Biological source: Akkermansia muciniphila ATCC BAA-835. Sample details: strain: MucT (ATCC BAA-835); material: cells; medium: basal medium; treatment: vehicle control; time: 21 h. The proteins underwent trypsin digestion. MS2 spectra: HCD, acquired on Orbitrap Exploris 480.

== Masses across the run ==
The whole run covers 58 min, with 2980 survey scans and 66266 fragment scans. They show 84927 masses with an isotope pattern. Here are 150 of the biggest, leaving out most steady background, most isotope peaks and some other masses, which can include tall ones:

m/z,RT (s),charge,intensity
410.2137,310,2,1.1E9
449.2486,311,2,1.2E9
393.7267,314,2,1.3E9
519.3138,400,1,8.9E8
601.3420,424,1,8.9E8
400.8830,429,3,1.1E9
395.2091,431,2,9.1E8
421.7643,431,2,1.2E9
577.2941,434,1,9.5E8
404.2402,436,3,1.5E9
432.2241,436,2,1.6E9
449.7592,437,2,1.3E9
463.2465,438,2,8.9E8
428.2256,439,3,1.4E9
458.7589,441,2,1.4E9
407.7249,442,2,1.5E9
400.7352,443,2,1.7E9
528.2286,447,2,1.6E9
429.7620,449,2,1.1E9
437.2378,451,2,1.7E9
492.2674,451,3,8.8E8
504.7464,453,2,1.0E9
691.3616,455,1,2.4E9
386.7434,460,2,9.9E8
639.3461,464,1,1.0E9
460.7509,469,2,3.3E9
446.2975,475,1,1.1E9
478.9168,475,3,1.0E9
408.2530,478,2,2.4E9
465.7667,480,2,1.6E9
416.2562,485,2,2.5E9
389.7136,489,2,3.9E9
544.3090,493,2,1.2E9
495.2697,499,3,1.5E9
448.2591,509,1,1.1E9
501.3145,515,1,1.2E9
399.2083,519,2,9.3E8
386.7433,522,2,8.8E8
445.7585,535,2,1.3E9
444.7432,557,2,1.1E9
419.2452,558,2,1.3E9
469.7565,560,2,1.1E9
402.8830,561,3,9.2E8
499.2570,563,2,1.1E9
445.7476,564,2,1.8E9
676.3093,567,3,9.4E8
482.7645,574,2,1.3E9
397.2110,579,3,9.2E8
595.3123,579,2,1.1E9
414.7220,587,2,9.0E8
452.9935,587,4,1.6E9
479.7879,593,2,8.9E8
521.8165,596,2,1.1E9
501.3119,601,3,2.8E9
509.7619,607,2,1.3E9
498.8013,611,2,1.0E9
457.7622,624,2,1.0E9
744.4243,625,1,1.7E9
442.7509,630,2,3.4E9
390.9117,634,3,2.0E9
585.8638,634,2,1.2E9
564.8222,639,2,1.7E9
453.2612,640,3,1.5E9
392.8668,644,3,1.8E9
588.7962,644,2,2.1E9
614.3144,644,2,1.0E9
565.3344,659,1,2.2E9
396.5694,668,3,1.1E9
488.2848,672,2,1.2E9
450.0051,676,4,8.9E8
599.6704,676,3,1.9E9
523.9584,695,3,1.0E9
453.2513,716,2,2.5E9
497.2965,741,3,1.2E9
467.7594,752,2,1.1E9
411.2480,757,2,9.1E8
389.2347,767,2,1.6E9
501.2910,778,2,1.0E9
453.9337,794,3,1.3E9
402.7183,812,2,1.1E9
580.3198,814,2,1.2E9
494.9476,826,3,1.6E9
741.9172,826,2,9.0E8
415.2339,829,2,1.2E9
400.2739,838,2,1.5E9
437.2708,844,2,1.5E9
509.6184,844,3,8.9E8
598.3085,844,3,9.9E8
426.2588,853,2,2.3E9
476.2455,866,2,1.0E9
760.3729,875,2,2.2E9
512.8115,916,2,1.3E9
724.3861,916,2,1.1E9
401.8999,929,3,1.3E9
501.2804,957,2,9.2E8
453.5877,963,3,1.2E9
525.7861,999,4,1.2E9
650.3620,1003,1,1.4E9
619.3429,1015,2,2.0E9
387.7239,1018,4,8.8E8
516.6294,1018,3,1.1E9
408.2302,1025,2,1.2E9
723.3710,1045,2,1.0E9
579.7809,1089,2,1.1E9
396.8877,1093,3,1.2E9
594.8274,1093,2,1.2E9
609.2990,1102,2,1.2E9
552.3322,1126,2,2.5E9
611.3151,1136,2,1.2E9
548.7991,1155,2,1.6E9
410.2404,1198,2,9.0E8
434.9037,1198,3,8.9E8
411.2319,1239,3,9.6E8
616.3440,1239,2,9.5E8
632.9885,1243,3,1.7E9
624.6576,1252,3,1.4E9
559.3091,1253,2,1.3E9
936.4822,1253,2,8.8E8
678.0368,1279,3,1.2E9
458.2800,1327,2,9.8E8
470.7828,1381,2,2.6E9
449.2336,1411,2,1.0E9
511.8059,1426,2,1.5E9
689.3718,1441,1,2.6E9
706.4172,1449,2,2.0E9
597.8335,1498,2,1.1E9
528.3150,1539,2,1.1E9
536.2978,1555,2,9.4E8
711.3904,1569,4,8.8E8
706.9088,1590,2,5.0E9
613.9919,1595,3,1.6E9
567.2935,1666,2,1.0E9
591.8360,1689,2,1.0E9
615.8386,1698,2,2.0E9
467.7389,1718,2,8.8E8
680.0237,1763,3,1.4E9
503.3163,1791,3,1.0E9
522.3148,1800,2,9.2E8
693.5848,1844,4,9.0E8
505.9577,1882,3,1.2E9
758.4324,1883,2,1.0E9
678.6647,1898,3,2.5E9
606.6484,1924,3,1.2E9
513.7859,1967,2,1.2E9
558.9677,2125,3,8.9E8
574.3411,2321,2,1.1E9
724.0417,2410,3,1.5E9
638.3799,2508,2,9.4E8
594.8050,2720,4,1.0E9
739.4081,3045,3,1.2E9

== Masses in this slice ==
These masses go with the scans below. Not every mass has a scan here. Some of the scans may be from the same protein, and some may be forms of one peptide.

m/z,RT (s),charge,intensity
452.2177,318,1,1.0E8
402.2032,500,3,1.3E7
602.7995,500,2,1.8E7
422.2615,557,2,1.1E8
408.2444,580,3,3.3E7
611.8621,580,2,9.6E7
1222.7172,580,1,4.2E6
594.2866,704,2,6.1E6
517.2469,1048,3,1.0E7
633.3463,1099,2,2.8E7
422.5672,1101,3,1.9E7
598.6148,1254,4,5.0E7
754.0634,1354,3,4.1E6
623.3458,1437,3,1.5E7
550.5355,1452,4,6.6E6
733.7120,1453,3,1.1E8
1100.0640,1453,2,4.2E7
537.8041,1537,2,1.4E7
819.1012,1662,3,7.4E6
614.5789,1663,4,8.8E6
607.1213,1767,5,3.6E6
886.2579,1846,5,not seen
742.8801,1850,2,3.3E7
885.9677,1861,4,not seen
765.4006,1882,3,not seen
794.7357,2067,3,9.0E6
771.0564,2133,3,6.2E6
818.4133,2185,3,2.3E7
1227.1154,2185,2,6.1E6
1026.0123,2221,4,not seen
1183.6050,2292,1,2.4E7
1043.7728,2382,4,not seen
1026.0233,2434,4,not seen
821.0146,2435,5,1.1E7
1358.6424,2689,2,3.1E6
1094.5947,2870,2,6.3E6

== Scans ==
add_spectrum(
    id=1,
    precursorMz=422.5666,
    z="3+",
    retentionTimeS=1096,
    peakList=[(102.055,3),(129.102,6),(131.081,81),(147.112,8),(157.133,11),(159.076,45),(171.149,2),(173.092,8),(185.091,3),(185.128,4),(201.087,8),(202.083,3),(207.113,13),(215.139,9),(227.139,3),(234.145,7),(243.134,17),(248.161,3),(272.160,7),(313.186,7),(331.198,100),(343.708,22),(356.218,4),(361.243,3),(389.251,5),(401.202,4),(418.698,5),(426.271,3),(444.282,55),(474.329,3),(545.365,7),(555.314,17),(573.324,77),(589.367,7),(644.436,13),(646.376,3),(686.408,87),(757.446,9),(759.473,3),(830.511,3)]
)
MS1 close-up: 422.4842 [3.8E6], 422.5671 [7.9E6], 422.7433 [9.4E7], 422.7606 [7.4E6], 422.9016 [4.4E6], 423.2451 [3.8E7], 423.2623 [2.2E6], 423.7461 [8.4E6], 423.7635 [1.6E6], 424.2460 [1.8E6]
Labelled peaks:
129.102 y1-H2O+
147.112 y1+
207.113 a2+
389.251 y4+
589.367 y6+
759.473 y8+
830.511 y9+
Candidate sequences:
#1 SFSNAGLSIGGKK - 90%
Probable second peptide in the scan: SAIELPSK (2+, m/z 422.74): b2+ 159.076, y2+ 234.145, b3+ 272.160, y3+ 331.198, b4+ 401.202, y4+ 444.282, y5+ 573.324, y6+ 686.408, y7+ 757.446

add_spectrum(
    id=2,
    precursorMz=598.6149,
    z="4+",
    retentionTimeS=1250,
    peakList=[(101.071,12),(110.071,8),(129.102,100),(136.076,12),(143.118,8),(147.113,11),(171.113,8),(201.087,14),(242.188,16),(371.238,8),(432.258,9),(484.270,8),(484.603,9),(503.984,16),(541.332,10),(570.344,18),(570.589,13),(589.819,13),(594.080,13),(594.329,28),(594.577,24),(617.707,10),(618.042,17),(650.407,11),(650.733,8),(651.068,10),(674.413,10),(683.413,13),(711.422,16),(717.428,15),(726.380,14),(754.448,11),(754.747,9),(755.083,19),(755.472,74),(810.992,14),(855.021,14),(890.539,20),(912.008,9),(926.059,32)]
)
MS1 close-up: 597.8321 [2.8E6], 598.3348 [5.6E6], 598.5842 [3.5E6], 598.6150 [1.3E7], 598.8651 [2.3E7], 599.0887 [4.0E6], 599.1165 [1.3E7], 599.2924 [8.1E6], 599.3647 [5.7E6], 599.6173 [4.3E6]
Labelled peaks: no ion series assigned
Candidate sequences: unassigned

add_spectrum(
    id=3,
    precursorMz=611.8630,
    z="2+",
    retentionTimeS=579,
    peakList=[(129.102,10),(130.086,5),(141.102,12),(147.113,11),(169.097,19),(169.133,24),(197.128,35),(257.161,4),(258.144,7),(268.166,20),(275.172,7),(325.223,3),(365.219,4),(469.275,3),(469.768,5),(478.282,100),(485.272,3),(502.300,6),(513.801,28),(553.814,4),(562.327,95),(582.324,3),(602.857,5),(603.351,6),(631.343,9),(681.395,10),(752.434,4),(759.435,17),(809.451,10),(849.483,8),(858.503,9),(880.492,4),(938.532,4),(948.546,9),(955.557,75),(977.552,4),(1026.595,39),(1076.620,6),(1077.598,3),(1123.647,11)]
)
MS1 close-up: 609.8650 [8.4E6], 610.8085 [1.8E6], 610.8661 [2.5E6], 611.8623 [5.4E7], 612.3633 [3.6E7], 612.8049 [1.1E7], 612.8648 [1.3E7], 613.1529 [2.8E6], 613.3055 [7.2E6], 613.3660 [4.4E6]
Labelled peaks:
129.102 y1-H2O+
130.086 y1-NH3+
141.102 int. PA-CO
147.113 y1+
169.097 int. PA
169.133 a2+
197.128 b2+
257.161 y2-H2O+
258.144 y2-NH3+
268.166 b3+
275.172 y2+
325.223 int. PVK
365.219 b4+
469.275 y8-H2O++
469.768 y8-NH3++
478.282 y8++
485.272 y4-NH3+
502.300 y4+
513.801 y9++
553.814 y10-NH3++
562.327 y10++
582.324 int. PVKEQ
602.857 prec-H2O++
603.351 prec-NH3++
631.343 y5+
681.395 int. PVKEQV
759.435 y6+
849.483 b8+
858.503 y7+
938.532 y8-NH3+
948.546 b9+
955.557 y8+
1026.595 y9+
1076.620 b10+
1123.647 y10+
Candidate sequences:
#1 VPAPVKEQVQK - 99%

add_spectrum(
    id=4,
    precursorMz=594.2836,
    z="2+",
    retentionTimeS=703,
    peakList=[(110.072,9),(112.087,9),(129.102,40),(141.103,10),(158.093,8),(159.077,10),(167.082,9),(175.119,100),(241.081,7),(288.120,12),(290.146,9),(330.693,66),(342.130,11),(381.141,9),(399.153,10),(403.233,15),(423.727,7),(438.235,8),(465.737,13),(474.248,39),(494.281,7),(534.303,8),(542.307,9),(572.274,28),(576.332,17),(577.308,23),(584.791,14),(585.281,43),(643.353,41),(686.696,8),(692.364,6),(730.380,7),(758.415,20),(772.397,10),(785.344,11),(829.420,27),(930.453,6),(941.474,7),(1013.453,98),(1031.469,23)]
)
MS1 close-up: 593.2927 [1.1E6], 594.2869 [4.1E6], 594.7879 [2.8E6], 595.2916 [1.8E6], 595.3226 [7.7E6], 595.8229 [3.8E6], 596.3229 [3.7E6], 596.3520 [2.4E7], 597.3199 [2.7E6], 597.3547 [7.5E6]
Labelled peaks:
112.087 immonium R-NH3
158.093 y1-NH3+
159.077 int. TG
175.119 y1+
241.081 b2+
288.120 int. ETG
290.146 y2+
330.693 y5++
342.130 b3+
381.141 b4-H2O+
399.153 b4+
403.233 y3+
423.727 y7++
465.737 y8-NH3++
474.248 y8++
542.307 y4-NH3+
585.281 prec-H2O++
643.353 y5-NH3+
772.397 y6-NH3+
785.344 b7+
829.420 y7-NH3+
1013.453 b9+
Candidate sequences:
#1 [-17.0265]-QETGETRLDR - 90%

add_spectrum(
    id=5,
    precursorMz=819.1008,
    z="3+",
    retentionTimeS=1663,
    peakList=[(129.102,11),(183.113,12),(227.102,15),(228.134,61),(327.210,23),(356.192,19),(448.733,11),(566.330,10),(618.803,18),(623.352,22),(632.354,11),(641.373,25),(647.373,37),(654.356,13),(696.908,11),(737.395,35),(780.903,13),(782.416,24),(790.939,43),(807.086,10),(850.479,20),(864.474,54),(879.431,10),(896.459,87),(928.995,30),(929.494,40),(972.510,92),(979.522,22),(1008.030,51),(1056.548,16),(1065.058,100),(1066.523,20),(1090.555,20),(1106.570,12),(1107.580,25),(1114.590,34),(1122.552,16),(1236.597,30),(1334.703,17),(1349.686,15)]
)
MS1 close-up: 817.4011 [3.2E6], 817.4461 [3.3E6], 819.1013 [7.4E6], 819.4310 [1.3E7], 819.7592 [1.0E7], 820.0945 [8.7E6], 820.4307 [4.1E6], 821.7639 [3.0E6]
Labelled peaks:
228.134 b3+
641.373 y6+
647.373 y12++
696.908 y13++
790.939 y15++
864.474 y16++
928.995 y17++
929.494 y17++ isotope
972.510 y18++
1008.030 y19++
1065.058 y20++
1114.590 y21++
Candidate sequences:
#1 GAVVNASEFGMVPGVRKDQGPALR - 90%

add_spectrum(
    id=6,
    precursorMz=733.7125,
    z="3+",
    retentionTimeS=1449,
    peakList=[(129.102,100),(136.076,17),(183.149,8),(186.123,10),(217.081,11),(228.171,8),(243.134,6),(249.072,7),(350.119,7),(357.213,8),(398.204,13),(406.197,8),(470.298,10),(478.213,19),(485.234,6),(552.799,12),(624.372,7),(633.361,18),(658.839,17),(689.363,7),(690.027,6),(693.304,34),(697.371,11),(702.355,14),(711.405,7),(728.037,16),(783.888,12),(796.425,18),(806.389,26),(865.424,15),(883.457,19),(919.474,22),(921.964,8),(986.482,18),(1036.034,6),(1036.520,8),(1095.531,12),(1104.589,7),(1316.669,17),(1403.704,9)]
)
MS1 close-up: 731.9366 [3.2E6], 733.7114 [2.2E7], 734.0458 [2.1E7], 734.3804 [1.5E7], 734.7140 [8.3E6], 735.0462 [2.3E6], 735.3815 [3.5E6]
Labelled peaks:
136.076 immonium Y
186.123 int. GK
217.081 int. TD
228.171 b2+
243.134 int. EL
249.072 y2+
350.119 y3+
357.213 b3+
398.204 int. PDGK
406.197 int. ELY
470.298 b4+
478.213 y4+
552.799 y10++
624.372 int. PDGKLL
633.361 b5+
658.839 y12++
693.304 y6+
697.371 b12++
702.355 y13++
728.037 prec-NH3+++
783.888 y14++
796.425 b6+
806.389 y7+
865.424 y15++
883.457 b7+
919.474 y8+
921.964 y16++
986.482 y17++
1095.531 b9+
1104.589 y10+
1316.669 y12+
1403.704 y13+
Candidate sequences:
#1 KVELYYSPDGKLLSQKTDD - 99%

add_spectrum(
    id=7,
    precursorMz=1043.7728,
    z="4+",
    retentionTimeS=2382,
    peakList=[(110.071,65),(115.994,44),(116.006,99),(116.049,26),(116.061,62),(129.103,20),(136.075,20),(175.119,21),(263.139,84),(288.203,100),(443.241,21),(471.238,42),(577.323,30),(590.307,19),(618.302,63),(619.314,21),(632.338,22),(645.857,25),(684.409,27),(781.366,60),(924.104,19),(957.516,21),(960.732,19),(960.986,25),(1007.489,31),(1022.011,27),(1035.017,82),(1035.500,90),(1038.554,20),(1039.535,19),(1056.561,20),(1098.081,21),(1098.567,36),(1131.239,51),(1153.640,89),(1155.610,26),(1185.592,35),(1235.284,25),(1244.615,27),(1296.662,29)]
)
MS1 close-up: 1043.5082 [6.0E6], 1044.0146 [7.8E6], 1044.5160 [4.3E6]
Labelled peaks:
110.071 immonium H
136.075 immonium Y
175.119 y1+
288.203 y2+
443.241 a4+
471.238 b4+
577.323 y10++
590.307 a5+
618.302 b5+
645.857 y11++
684.409 y6+
781.366 b6+
957.516 y8+
1098.081 y19++
1131.239 y30+++
1153.640 y10+
1185.592 y31+++
1296.662 y22++
Candidate sequences:
#1 GIYHFYPEGALNMSFHISNHDQPLIHPVC[+71.0371]VPLADLR - 40%

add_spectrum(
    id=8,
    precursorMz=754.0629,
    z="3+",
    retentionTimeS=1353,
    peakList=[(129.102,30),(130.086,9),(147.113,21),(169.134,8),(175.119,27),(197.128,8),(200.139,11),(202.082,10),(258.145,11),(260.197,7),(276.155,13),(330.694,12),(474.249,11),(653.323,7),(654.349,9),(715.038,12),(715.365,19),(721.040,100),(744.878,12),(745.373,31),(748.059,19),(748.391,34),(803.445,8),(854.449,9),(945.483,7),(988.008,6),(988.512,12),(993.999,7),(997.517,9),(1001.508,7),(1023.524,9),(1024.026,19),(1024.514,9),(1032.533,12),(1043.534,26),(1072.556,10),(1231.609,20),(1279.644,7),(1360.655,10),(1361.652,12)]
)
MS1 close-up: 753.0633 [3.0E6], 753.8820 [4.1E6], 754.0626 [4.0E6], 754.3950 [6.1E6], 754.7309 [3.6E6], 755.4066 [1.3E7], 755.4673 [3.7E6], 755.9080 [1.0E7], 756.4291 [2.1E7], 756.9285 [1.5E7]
Relative to scan 4, this peptide measures about 1072.61 Da heavier. Shared peaks include scan 4's y1+, y5++ and y8++.
Labelled peaks:
169.134 a2+
175.119 y1+
197.128 b2+
330.694 y5++
474.249 y8++
721.040 y19+++
748.059 prec-H2O+++
748.391 prec-NH3+++
988.008 y17-H2O++
988.512 y17-H2O++ isotope
1023.524 y18-H2O++
1024.026 y18-H2O++ isotope
1032.533 y18++
1043.534 b19++
Candidate sequences:
#1 VPASSLLMTRQETGETRLDR - 60%

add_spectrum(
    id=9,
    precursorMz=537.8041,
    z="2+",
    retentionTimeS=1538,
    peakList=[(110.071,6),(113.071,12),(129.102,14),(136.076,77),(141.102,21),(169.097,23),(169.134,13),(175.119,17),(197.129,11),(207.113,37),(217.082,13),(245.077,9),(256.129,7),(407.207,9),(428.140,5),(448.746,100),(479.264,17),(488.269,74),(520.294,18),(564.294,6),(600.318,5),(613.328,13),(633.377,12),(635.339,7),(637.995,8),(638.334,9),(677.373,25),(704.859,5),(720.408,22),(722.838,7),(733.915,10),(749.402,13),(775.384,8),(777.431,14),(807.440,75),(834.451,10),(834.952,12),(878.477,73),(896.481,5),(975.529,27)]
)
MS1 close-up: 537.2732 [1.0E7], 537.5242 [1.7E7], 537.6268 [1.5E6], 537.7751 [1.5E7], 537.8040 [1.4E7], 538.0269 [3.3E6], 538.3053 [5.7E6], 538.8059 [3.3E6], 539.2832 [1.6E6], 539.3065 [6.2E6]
Labelled peaks:
141.102 int. PA-CO
169.097 int. PA
169.134 a2+
175.119 y1+
197.129 b2+
256.129 int. PAS
407.207 y3+
479.264 y9-H2O++
488.269 y9++
520.294 y4+
633.377 y5+
720.408 y6+
807.440 y7+
878.477 y8+
975.529 y9+
Candidate sequences:
#1 VPASSLLMTR - 99%

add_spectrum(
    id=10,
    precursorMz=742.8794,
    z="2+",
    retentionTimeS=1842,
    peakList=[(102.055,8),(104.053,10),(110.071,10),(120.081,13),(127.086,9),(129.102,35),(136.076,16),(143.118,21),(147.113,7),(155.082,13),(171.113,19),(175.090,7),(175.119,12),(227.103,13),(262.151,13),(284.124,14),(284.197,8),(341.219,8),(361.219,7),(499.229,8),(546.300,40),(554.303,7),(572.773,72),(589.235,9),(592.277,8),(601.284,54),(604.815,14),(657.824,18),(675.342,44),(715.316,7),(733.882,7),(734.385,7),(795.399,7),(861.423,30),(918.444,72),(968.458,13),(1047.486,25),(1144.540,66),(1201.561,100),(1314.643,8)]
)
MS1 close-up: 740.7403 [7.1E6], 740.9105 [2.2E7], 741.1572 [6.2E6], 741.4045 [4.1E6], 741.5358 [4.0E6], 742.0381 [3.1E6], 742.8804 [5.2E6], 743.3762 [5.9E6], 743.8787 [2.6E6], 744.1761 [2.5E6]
Labelled peaks:
102.055 immonium E
127.086 int. GP-CO
143.118 a2+
155.082 int. GP
171.113 b2+
175.119 y1+
227.103 int. PE
262.151 y2+
284.124 int. GPE
284.197 b3+
341.219 b4+
361.219 y3+
546.300 y5+
572.773 y10++
592.277 y11-H2O++
601.284 y11++
657.824 y12++
675.342 y6+
861.423 y7+
918.444 y8+
1047.486 y9+
1144.540 y10+
1201.561 y11+
1314.643 y12+
Candidate sequences:
#1 GLIGPEGWEGQVSR - 99%

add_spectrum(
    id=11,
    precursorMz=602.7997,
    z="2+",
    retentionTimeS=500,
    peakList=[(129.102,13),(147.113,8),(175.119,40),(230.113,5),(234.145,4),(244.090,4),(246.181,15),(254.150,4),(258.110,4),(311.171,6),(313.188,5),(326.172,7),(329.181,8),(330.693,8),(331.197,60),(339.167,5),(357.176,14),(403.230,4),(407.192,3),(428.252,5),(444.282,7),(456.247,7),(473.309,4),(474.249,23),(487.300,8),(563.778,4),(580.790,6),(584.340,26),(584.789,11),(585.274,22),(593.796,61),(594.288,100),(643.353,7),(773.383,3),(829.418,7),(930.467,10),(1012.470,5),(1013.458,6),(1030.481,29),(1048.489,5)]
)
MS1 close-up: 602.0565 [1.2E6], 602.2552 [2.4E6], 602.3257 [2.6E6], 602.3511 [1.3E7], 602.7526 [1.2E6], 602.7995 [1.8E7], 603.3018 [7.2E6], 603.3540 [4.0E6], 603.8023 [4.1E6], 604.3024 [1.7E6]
Against scan 4, the neutral mass is about 17.03 Da heavier. The peaks in common include scan 4's y1+, y3+, y5++ and y8++. Moved by the same mass: scan 4's b2+ to 258.110, b9+ to 1030.481.
Labelled peaks:
175.119 y1+
230.113 a2+
258.110 b2+
330.693 y5++
403.230 y3+
474.249 y8++
593.796 prec-H2O++
594.288 prec-NH3++
643.353 y5-NH3+
829.418 y7-NH3+
930.467 y8-NH3+
1012.470 b9-H2O+
1013.458 b9-NH3+
1030.481 b9+
Candidate sequences:
#1 QETGETRLDR - 90%

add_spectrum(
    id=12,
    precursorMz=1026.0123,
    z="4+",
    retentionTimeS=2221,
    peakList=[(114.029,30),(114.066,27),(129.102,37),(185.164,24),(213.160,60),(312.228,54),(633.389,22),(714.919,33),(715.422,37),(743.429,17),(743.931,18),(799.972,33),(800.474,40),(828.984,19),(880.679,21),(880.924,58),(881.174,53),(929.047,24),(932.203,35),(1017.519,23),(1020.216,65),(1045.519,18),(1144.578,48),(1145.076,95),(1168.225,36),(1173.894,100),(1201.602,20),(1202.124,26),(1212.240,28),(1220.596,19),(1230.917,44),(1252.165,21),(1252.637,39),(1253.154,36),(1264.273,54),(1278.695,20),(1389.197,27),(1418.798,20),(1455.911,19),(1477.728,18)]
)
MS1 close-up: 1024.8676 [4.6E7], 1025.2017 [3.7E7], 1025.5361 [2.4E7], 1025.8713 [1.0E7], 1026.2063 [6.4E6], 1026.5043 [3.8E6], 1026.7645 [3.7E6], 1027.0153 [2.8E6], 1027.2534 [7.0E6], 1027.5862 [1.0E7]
Labelled peaks: no ion series assigned
Candidate sequences: no peptide assigned

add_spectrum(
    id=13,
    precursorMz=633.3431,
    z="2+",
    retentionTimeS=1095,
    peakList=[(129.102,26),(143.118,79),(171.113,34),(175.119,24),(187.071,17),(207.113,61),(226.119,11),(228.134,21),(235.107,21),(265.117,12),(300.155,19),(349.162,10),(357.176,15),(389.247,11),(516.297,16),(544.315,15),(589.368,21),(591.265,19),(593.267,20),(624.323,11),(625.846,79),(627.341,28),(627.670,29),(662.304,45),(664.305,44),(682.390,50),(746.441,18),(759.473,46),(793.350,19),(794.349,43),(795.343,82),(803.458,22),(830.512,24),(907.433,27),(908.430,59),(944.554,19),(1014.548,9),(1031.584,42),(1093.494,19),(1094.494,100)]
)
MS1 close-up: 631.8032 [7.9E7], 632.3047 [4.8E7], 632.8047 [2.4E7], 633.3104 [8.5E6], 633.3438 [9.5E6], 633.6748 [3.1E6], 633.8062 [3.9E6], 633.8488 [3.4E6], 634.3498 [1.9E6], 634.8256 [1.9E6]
The same neutral mass as scan 1, in a different charge state and at about the same time. The peaks in common include scan 1's y4+, y6+, y8+ and y9+.
Labelled peaks:
129.102 y1-H2O+
207.113 a2+
228.134 int. IGG
235.107 b2+
389.247 y4+
516.297 y11++
589.368 y6+
759.473 y8+
830.512 y9+
944.554 y10+
1031.584 y11+
Candidate sequences:
#1 SFSNAGLSIGGKK - 90%

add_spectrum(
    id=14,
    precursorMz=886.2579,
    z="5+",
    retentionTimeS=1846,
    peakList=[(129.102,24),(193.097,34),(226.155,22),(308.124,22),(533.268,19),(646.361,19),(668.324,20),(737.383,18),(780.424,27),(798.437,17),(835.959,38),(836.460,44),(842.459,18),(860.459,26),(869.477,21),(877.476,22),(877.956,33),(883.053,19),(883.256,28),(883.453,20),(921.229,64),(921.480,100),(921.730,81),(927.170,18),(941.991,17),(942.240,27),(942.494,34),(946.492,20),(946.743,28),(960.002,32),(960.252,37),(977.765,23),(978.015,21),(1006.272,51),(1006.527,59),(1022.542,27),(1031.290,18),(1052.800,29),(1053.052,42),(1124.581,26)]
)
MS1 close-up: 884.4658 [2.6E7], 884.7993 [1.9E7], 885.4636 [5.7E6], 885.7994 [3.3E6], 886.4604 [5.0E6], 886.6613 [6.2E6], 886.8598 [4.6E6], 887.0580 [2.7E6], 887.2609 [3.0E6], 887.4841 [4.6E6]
Labelled peaks: no ion series assigned
Candidate sequences: not identified

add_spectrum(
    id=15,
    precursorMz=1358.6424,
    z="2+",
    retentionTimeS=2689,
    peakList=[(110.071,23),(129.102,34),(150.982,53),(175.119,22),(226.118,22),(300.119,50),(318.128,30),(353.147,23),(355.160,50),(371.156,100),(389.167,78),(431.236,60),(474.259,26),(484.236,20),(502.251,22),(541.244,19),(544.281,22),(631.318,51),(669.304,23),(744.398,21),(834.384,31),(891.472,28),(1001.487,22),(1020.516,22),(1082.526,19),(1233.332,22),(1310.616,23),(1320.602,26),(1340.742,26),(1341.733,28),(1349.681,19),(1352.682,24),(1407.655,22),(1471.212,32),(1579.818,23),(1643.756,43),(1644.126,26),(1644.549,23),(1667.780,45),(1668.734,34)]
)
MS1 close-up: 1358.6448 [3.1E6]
Labelled peaks: no ion series assigned
Candidate sequences: no reliable match

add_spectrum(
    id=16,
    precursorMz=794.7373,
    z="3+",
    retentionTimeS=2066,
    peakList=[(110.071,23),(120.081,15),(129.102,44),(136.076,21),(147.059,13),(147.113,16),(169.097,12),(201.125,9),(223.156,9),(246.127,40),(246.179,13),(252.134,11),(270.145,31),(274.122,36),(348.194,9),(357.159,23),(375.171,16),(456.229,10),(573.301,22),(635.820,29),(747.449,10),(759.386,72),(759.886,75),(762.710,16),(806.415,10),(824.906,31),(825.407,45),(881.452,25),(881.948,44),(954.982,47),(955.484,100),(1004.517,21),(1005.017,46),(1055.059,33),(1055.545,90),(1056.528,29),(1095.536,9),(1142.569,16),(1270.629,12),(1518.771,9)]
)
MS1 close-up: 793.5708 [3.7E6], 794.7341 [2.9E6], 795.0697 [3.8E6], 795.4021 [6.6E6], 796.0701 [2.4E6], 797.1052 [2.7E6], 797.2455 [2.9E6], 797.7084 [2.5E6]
Labelled peaks:
120.081 immonium F
129.102 y1-H2O+
147.113 y1+
246.127 a2+
246.179 y2+
274.122 b2+
348.194 int. TVF
357.159 b3-H2O+
375.171 b3+
456.229 b4-H2O+
759.386 y14++
759.886 y14++ isotope
824.906 y15++
825.407 y15++ isotope
881.452 y16++
881.948 y16++ isotope
954.982 y17++
955.484 y17++ isotope
1004.517 y18++
1005.017 y18++ isotope
Candidate sequences:
#1 VC[+71.0371]TVFLMPPRDTAELSSSMVK - 40%

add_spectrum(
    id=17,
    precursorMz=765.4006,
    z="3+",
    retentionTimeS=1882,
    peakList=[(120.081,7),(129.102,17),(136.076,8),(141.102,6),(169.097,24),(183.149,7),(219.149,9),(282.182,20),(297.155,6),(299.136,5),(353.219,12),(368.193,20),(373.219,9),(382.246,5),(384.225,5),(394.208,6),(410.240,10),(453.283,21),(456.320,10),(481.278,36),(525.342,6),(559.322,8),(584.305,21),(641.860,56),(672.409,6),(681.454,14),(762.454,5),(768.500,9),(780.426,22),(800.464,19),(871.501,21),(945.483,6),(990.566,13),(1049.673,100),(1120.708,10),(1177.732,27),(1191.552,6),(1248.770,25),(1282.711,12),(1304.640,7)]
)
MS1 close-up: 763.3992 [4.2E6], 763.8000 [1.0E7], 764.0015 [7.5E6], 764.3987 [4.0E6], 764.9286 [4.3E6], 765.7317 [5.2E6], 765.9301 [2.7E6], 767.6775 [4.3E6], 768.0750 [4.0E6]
Labelled peaks:
129.102 y1-H2O+
136.076 immonium Y
584.305 y5+
780.426 y7+
990.566 y9+
1191.552 b12+
1304.640 b13+
Candidate sequences:
#1 YATGIGTHATSMIPLPVPENPK - 60%
Probable second peptide in the scan: FVPGGSIAGAISVPTR (2+, m/z 764.93): y3+ 373.219, y5+ 559.322, y6+ 672.409, y8+ 800.464, y9+ 871.501, y14+ 1282.711

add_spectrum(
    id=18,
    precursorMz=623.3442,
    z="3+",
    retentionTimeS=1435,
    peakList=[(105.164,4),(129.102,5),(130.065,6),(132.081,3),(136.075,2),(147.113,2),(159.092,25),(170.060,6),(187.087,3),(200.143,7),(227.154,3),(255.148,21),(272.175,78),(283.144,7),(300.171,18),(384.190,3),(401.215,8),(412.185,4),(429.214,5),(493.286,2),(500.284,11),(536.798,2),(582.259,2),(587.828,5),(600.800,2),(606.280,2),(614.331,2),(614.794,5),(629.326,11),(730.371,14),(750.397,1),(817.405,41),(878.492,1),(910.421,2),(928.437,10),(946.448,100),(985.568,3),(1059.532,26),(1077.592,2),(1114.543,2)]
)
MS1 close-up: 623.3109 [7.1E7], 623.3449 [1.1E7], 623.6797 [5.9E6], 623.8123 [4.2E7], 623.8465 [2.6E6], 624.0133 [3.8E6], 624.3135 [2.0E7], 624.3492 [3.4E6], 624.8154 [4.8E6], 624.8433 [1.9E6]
Relative to scan 6, the neutral mass is about 331.10 Da lighter. Shifted by that mass, divided by the ion's charge: that scan's y4+ to 147.113 (y1+ here), y12+ to 985.568 (y9+ here), y12++ to 493.286 (y9++ here), y13++ to 536.798 (y10++ here).
Labelled peaks:
129.102 y1-H2O+
136.075 immonium Y
147.113 y1+
493.286 y9++
536.798 y10++
985.568 y9+
Candidate sequences:
#1 KVELYYSPDGKLLSQK - 60%
Probable second peptide in the scan: WLESTEVEPR (2+, m/z 623.31): b2+ 300.171, y3+ 401.215, b3+ 429.214, y4+ 500.284, y5+ 629.326, y6+ 730.371, y7+ 817.405, y8+ 946.448, y9+ 1059.532

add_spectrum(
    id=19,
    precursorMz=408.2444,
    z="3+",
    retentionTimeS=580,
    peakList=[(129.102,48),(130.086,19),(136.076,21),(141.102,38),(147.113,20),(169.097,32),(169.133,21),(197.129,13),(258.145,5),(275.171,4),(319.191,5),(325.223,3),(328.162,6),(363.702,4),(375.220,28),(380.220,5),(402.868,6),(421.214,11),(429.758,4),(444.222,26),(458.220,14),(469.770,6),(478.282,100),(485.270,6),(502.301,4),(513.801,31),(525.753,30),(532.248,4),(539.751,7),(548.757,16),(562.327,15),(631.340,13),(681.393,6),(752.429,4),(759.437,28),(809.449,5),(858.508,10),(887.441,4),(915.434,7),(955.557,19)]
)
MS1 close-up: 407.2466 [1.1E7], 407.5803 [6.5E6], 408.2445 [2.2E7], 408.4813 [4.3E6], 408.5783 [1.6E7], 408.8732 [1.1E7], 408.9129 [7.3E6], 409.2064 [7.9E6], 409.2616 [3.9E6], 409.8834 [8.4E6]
The same neutral mass as scan 3, at another charge and at about the same time. Shared peaks include scan 3's y4+, y5+, y6+, y7+, y8+, y8++, y9++ and y10++.
Labelled peaks:
129.102 y1-H2O+
130.086 y1-NH3+
141.102 int. PA-CO
147.113 y1+
169.097 int. PA
169.133 a2+
197.129 b2+
258.145 y2-NH3+
275.171 y2+
319.191 y8+++
325.223 int. PVK
375.220 y10+++
380.220 y6++
429.758 y7++
469.770 y8-NH3++
478.282 y8++
485.270 y4-NH3+
502.301 y4+
513.801 y9++
562.327 y10++
631.340 y5+
681.393 int. PVKEQV
759.437 y6+
858.508 y7+
955.557 y8+
Candidate sequences:
#1 VPAPVKEQVQK - 99%

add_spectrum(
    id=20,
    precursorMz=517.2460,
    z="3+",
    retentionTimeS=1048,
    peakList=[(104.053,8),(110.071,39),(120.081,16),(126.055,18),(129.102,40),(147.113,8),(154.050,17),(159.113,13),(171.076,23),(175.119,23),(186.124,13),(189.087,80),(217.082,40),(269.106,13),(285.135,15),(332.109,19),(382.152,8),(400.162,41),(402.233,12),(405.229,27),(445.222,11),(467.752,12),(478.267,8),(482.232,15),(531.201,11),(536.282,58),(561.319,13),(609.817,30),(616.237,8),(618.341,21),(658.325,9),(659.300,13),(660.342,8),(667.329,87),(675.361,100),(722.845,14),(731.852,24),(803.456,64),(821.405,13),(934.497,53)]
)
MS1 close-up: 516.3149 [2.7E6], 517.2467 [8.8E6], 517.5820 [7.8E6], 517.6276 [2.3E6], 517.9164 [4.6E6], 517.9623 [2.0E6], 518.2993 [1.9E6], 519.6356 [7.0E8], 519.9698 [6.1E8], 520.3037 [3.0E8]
Labelled peaks:
104.053 immonium M
110.071 immonium H
120.081 immonium F
175.119 y1+
186.124 int. KG
189.087 a2+
217.082 b2+
269.106 int. HM
285.135 int. FH
332.109 b3+
400.162 int. DFH
402.233 y8++
405.229 y3+
445.222 y12+++
467.752 y9++
531.201 int. DFHM
536.282 y10++
561.319 y5+
609.817 y11++
616.237 b5+
618.341 y6+
667.329 y12++
675.361 y7+
722.845 y13-H2O++
731.852 y13++
803.456 y8+
934.497 y9+
Candidate sequences:
#1 SEDFHMKGGGVMVR - 99%

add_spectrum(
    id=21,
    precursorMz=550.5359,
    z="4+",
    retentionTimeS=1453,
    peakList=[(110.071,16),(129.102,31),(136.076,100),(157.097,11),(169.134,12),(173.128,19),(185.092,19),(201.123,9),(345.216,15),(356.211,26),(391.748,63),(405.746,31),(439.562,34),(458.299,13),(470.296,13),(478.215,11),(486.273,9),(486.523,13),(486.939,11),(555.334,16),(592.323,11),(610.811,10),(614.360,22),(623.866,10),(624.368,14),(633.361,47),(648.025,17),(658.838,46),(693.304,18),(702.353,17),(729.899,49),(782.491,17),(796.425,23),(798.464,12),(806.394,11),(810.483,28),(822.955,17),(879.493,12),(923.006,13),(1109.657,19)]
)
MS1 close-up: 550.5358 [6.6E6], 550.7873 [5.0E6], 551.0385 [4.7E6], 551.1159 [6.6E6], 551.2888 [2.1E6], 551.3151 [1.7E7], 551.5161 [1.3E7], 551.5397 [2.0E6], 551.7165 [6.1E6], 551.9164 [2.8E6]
The same neutral mass as scan 6, at another charge and at about the same time. Shared peaks include that scan's b4+, b5+, b6+, y4+, y6+, y7+, y12++ and y13++.
Labelled peaks:
136.076 immonium Y
439.562 y12+++
470.296 b4+
478.215 y4+
624.368 int. PDGKLL
633.361 b5+
658.838 y12++
693.304 y6+
702.353 y13++
796.425 b6+
806.394 y7+
Candidate sequences:
#1 KVELYYSPDGKLLSQKTDD - 90%
Probable second peptide in the scan: SIRKEPVPSLSVPDHPLTPKDLPTK (5+, m/z 551.12): b2+ 201.123, y3+ 345.216, y4+ 458.299, b5+ 614.360, b7+ 810.483, y10+ 1109.657

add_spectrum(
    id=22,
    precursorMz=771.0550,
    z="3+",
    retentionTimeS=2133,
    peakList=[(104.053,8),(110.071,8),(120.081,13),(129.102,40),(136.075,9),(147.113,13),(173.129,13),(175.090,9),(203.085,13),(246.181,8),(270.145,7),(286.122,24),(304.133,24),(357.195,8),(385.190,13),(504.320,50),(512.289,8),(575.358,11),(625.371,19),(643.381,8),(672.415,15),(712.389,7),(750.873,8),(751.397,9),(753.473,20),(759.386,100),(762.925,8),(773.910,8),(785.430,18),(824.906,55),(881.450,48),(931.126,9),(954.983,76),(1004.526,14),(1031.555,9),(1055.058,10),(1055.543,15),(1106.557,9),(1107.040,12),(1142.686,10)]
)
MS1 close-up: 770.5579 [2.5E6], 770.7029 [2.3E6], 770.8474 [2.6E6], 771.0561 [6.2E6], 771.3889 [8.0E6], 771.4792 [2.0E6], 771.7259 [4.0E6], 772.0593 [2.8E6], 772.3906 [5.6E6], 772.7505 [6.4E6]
Labelled peaks:
104.053 immonium M
120.081 immonium F
129.102 y1-H2O+
147.113 y1+
175.090 a2+
203.085 b2+
246.181 y2+
286.122 b3-H2O+
304.133 b3+
385.190 b4-H2O+
750.873 y14-NH3++
751.397 y7+
759.386 y14++
824.906 y15++
881.450 y16++
954.983 y17++
1004.526 y18++
Candidate sequences:
#1 VCTVFLMPPRDTAELSSSMVK - 99%

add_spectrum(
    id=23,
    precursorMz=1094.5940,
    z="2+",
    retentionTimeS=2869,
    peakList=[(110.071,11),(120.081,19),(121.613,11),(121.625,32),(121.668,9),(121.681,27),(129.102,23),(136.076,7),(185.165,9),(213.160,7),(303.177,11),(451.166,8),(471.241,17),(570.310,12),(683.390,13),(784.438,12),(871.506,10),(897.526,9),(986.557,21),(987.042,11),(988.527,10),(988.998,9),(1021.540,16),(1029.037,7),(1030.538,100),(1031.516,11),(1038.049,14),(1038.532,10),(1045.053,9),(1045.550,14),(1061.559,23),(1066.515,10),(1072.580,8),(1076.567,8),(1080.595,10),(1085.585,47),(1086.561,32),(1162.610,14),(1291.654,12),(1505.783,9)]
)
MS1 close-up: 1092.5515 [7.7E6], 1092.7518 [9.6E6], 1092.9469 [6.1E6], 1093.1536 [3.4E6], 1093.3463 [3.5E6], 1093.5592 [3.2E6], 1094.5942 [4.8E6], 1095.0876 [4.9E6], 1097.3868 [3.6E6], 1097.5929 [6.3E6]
Labelled peaks: no ion series assigned
Candidate sequences: unidentified

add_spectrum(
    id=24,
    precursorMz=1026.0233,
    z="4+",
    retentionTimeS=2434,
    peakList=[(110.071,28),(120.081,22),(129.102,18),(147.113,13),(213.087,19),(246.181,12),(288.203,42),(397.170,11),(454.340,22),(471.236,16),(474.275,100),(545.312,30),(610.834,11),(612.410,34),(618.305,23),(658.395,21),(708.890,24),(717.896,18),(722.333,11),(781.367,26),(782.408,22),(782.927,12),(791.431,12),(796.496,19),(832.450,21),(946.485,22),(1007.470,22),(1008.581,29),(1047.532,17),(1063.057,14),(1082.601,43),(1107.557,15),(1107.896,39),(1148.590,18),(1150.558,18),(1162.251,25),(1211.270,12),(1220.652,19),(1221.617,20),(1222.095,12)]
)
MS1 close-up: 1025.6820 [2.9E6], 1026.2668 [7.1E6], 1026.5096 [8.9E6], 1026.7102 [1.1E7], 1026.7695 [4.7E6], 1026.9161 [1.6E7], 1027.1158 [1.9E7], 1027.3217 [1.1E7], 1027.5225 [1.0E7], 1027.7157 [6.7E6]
Labelled peaks:
110.071 immonium H
120.081 immonium F
288.203 y2+
471.236 b4+
618.305 b5+
781.367 b6+
1007.470 b8+
1082.601 y10+
1107.557 y30+++
1107.896 y30+++ isotope
Candidate sequences:
#1 GIYHFYPEGALNMSFHISNHDQPLIHPVCVPLADLR - 60%

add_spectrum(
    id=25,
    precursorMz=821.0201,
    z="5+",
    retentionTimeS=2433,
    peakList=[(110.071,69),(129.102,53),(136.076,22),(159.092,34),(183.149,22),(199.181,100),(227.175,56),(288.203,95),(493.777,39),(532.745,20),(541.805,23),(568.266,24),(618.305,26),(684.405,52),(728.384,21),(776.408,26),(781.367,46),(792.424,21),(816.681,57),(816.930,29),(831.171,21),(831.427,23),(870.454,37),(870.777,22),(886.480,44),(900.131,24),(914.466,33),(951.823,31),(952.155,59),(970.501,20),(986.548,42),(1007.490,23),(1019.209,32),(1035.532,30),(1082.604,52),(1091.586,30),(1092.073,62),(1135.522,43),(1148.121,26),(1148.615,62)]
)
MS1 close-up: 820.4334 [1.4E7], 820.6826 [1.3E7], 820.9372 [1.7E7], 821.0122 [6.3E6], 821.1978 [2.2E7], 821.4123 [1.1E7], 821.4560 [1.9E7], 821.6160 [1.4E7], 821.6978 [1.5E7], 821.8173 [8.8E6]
Labelled peaks:
110.071 immonium H
136.076 immonium Y
288.203 y2+
532.745 b9++
541.805 y10++
568.266 b10++
618.305 b5+
684.405 y6+
781.367 b6+
886.480 y8+
951.823 y25+++
952.155 y25+++ isotope
1082.604 y10+
1135.522 b10+
Candidate sequences:
#1 GIYHFYPEGALNMSFHISNHDQPLIHPVCVPLADLR - 90%

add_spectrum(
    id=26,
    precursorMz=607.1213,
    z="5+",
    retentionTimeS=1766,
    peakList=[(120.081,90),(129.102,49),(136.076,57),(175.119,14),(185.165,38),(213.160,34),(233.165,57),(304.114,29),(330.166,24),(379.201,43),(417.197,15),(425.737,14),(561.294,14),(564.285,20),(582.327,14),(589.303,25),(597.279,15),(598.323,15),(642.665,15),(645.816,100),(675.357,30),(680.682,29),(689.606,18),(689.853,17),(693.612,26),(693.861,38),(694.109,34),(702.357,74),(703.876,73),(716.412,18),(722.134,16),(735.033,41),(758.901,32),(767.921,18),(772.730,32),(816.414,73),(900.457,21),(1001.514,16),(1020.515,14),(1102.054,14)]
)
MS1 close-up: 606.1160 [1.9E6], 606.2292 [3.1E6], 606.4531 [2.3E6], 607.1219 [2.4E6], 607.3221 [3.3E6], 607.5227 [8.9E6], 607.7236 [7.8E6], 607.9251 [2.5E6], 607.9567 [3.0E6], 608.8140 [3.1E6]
Labelled peaks:
120.081 immonium F
136.076 immonium Y
175.119 y1+
185.165 int. VI-CO
213.160 int. VI
233.165 a2+
425.737 y6++
582.327 y9++
642.665 b16+++
675.357 y10++
680.682 y16+++
703.876 y11++
716.412 b6+
735.033 y17+++
767.921 y12++
772.730 y18+++
1020.515 y16++
1102.054 y17++
Candidate sequences:
#1 FINNKVIYNDEFKGWGQKPFQFRR - 90%

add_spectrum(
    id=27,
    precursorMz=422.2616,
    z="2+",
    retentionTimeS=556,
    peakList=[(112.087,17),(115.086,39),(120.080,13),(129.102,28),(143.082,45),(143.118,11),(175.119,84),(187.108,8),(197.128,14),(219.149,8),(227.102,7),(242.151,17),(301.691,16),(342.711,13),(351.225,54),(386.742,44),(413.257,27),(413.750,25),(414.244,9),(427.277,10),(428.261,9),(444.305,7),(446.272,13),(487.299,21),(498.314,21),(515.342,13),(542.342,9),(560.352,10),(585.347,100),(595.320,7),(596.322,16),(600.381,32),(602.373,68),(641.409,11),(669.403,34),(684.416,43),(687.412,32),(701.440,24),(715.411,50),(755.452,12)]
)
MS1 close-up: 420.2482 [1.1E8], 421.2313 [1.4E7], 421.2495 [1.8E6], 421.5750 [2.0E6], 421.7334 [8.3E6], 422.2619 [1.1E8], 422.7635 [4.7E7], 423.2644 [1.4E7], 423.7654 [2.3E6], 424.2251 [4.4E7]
Labelled peaks:
112.087 immonium R-NH3
115.086 a2+
143.082 b2+
175.119 y1+
187.108 int. VS
242.151 b3+
301.691 y5++
342.711 y6-NH3++
351.225 y6++
386.742 y7++
413.257 prec-H2O++
413.750 prec-NH3++
427.277 y3-NH3+
428.261 int. SALR
444.305 y3+
498.314 y4-NH3+
515.342 y4+
585.347 y5-NH3+
602.373 y5+
641.409 a7+
669.403 b7+
684.416 y6-NH3+
701.440 y6+
755.452 y7-NH3+
Candidate sequences:
#1 AAVSALRR - 99%

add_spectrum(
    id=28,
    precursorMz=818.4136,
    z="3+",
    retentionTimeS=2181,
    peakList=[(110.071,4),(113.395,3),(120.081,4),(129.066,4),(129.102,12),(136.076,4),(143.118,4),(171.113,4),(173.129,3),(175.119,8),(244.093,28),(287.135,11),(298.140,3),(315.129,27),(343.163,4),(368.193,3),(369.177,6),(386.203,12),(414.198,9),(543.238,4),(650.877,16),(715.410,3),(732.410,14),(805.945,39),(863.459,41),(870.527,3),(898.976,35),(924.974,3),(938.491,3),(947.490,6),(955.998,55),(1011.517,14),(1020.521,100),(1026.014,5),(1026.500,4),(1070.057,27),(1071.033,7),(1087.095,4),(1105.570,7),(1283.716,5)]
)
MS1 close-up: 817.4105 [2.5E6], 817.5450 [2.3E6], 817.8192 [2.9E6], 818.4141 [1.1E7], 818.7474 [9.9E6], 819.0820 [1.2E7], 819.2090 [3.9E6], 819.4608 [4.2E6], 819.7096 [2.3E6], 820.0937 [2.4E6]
Labelled peaks:
120.081 immonium F
129.066 b2+
136.076 immonium Y
143.118 int. AV-CO
171.113 int. AV
175.119 y1+
244.093 b3+
287.135 a4+
315.129 b4+
343.163 int. VEN
386.203 a5+
414.198 b5+
543.238 b6+
650.877 y11++
732.410 y12++
805.945 y13++
863.459 y14++
898.976 y15++
947.490 y16-NH3++
955.998 y16++
1011.517 y17-H2O++
1020.521 y17++
1070.057 y18++
1105.570 y19++
1283.716 y11-NH3+
Candidate sequences:
#1 AGDAVENADFYPSVVFRNNIVR - 99%

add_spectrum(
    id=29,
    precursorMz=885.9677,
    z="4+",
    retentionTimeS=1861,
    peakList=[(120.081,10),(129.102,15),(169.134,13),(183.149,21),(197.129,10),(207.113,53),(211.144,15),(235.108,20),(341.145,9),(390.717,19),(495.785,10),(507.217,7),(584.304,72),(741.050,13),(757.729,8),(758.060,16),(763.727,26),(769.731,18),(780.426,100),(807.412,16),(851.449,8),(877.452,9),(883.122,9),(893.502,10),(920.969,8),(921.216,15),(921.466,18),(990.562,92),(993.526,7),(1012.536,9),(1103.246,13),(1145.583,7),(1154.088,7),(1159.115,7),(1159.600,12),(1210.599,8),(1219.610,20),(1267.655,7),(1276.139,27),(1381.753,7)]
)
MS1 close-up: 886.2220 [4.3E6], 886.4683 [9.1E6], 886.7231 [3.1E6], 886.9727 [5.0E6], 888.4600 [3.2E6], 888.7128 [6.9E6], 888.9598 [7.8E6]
Labelled peaks:
120.081 immonium F
129.102 y1-H2O+
169.134 int. PV-CO
183.149 int. IP-CO
197.129 int. PV
207.113 a2+
211.144 int. IP
235.108 b2+
341.145 int. PEN
390.717 y7++
495.785 y9++
507.217 b5+
584.304 y5+
769.731 b24+++
780.426 y7+
807.412 y15-NH3++
877.452 b9+
893.502 y8+
990.562 y9+
1145.583 b24-NH3++
1154.088 b24++
1210.599 b25-H2O++
1219.610 b25++
1276.139 b26++
Candidate sequences:
#1 SFSNAGLSIGGKKYATGIGTHATSMIPLPVPENPK - 90%

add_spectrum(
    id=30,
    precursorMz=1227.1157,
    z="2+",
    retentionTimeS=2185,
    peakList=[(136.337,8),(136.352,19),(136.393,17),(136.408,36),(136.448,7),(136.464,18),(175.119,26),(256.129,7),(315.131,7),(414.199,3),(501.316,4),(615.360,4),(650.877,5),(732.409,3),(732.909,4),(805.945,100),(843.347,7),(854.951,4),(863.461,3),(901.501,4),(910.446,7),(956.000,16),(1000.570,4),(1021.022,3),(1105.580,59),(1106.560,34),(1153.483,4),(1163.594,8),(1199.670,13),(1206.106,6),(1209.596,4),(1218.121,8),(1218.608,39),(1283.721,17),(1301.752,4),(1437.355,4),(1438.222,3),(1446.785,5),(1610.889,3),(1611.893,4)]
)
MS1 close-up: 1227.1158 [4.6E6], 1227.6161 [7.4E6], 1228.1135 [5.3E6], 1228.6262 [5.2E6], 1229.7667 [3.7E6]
Same neutral mass as scan 28, at another charge and at about the same time. Recurring here: scan 28's b5+, y1+, y11++, y12++, y13++, y14++, y16++ and y19++.
Labelled peaks:
175.119 y1+
315.131 b4+
414.199 b5+
501.316 y4+
615.360 y5+
650.877 y11++
732.409 y12++
732.909 y12++ isotope
805.945 y13++
843.347 b9+
854.951 y14-NH3++
863.461 y14++
901.501 y7-NH3+
956.000 y16++
1000.570 y8-NH3+
1105.580 y19++
1153.483 b11+
1218.121 prec-H2O++
1218.608 prec-NH3++
1283.721 y11-NH3+
1446.785 y12-NH3+
1610.889 y13+
1611.893 y13+ isotope
Candidate sequences:
#1 AGDAVENADFYPSVVFRNNIVR - 99%

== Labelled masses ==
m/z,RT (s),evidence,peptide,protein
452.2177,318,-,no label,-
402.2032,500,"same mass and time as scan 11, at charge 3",QETGETRLDR,glaB
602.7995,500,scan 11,QETGETRLDR,glaB
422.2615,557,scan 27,AAVSALRR,glaB
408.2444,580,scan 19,VPAPVKEQVQK,Putative beta-lactamase-inhibitor-like PepSY-like domain-containing protein (B2UQJ3)
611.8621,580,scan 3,VPAPVKEQVQK,Putative beta-lactamase-inhibitor-like PepSY-like domain-containing protein (B2UQJ3)
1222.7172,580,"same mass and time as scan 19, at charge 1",VPAPVKEQVQK,Putative beta-lactamase-inhibitor-like PepSY-like domain-containing protein (B2UQJ3)
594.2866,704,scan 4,[-17.0265]-QETGETRLDR,glaB
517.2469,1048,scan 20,SEDFHMKGGGVMVR,glaB
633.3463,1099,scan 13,SFSNAGLSIGGKK,glaB
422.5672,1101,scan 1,SFSNAGLSIGGKK,glaB
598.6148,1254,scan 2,no label,-
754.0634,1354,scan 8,VPASSLLMTRQETGETRLDR (uncertain),"glaB, if the peptide is right"
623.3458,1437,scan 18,KVELYYSPDGKLLSQK (uncertain),"Putative beta-lactamase-inhibitor-like PepSY-like domain-containing protein (B2UQJ3), if the peptide is right"
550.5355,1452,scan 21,KVELYYSPDGKLLSQKTDD,Putative beta-lactamase-inhibitor-like PepSY-like domain-containing protein (B2UQJ3)
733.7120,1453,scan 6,KVELYYSPDGKLLSQKTDD,Putative beta-lactamase-inhibitor-like PepSY-like domain-containing protein (B2UQJ3)
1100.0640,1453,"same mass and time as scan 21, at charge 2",KVELYYSPDGKLLSQKTDD,Putative beta-lactamase-inhibitor-like PepSY-like domain-containing protein (B2UQJ3)
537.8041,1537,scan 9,VPASSLLMTR,glaB
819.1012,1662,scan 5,GAVVNASEFGMVPGVRKDQGPALR,glaB
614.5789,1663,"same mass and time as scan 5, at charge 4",GAVVNASEFGMVPGVRKDQGPALR,glaB
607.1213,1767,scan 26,FINNKVIYNDEFKGWGQKPFQFRR,glaB
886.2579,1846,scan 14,no label,-
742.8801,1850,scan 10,GLIGPEGWEGQVSR,coaD
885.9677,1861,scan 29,SFSNAGLSIGGKKYATGIGTHATSMIPLPVPENPK,glaB
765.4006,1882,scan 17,YATGIGTHATSMIPLPVPENPK (uncertain),"glaB, if the peptide is right"
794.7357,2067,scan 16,VC[+71.0371]TVFLMPPRDTAELSSSMVK (only a guess),"coaD, if the peptide is right"
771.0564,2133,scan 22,VCTVFLMPPRDTAELSSSMVK,coaD
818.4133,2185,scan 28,AGDAVENADFYPSVVFRNNIVR,glaB
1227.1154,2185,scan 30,AGDAVENADFYPSVVFRNNIVR,glaB
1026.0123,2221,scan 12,no label,-
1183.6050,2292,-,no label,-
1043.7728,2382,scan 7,GIYHFYPEGALNMSFHISNHDQPLIHPVC[+71.0371]VPLADLR (only a guess),"glaB, if the peptide is right"
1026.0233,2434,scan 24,GIYHFYPEGALNMSFHISNHDQPLIHPVCVPLADLR (uncertain),"glaB, if the peptide is right"
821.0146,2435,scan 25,GIYHFYPEGALNMSFHISNHDQPLIHPVCVPLADLR,glaB
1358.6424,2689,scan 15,no label,-
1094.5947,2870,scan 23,no label,-

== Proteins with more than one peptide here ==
- Scans 1, 4, 5, 9, 11, 13, 20, 25, 26, 27, 28, 29 and 30: 10 peptides of Alpha-1,3-galactosidase B (glaB, B2UNU8). These scans cover residues 71-125, 216-247, 258-293, 468-481, 599-620 and 735-758 of its 794 residues. Scans 7, 8, 17 and 24 may belong here too.
- Scans 3, 6, 19 and 21: 2 peptides of Putative beta-lactamase-inhibitor-like PepSY-like domain-containing protein (Amuc_0895, B2UQJ3). These scans cover residues 28-38 and 134-152 of its 152 residues. Scan 18 may belong here too.
- Scans 10 and 22: 2 peptides of Phosphopantetheine adenylyltransferase (coaD, B2UMK0). These scans cover residues 114-148 of its 169 residues. Scan 16 may belong here too.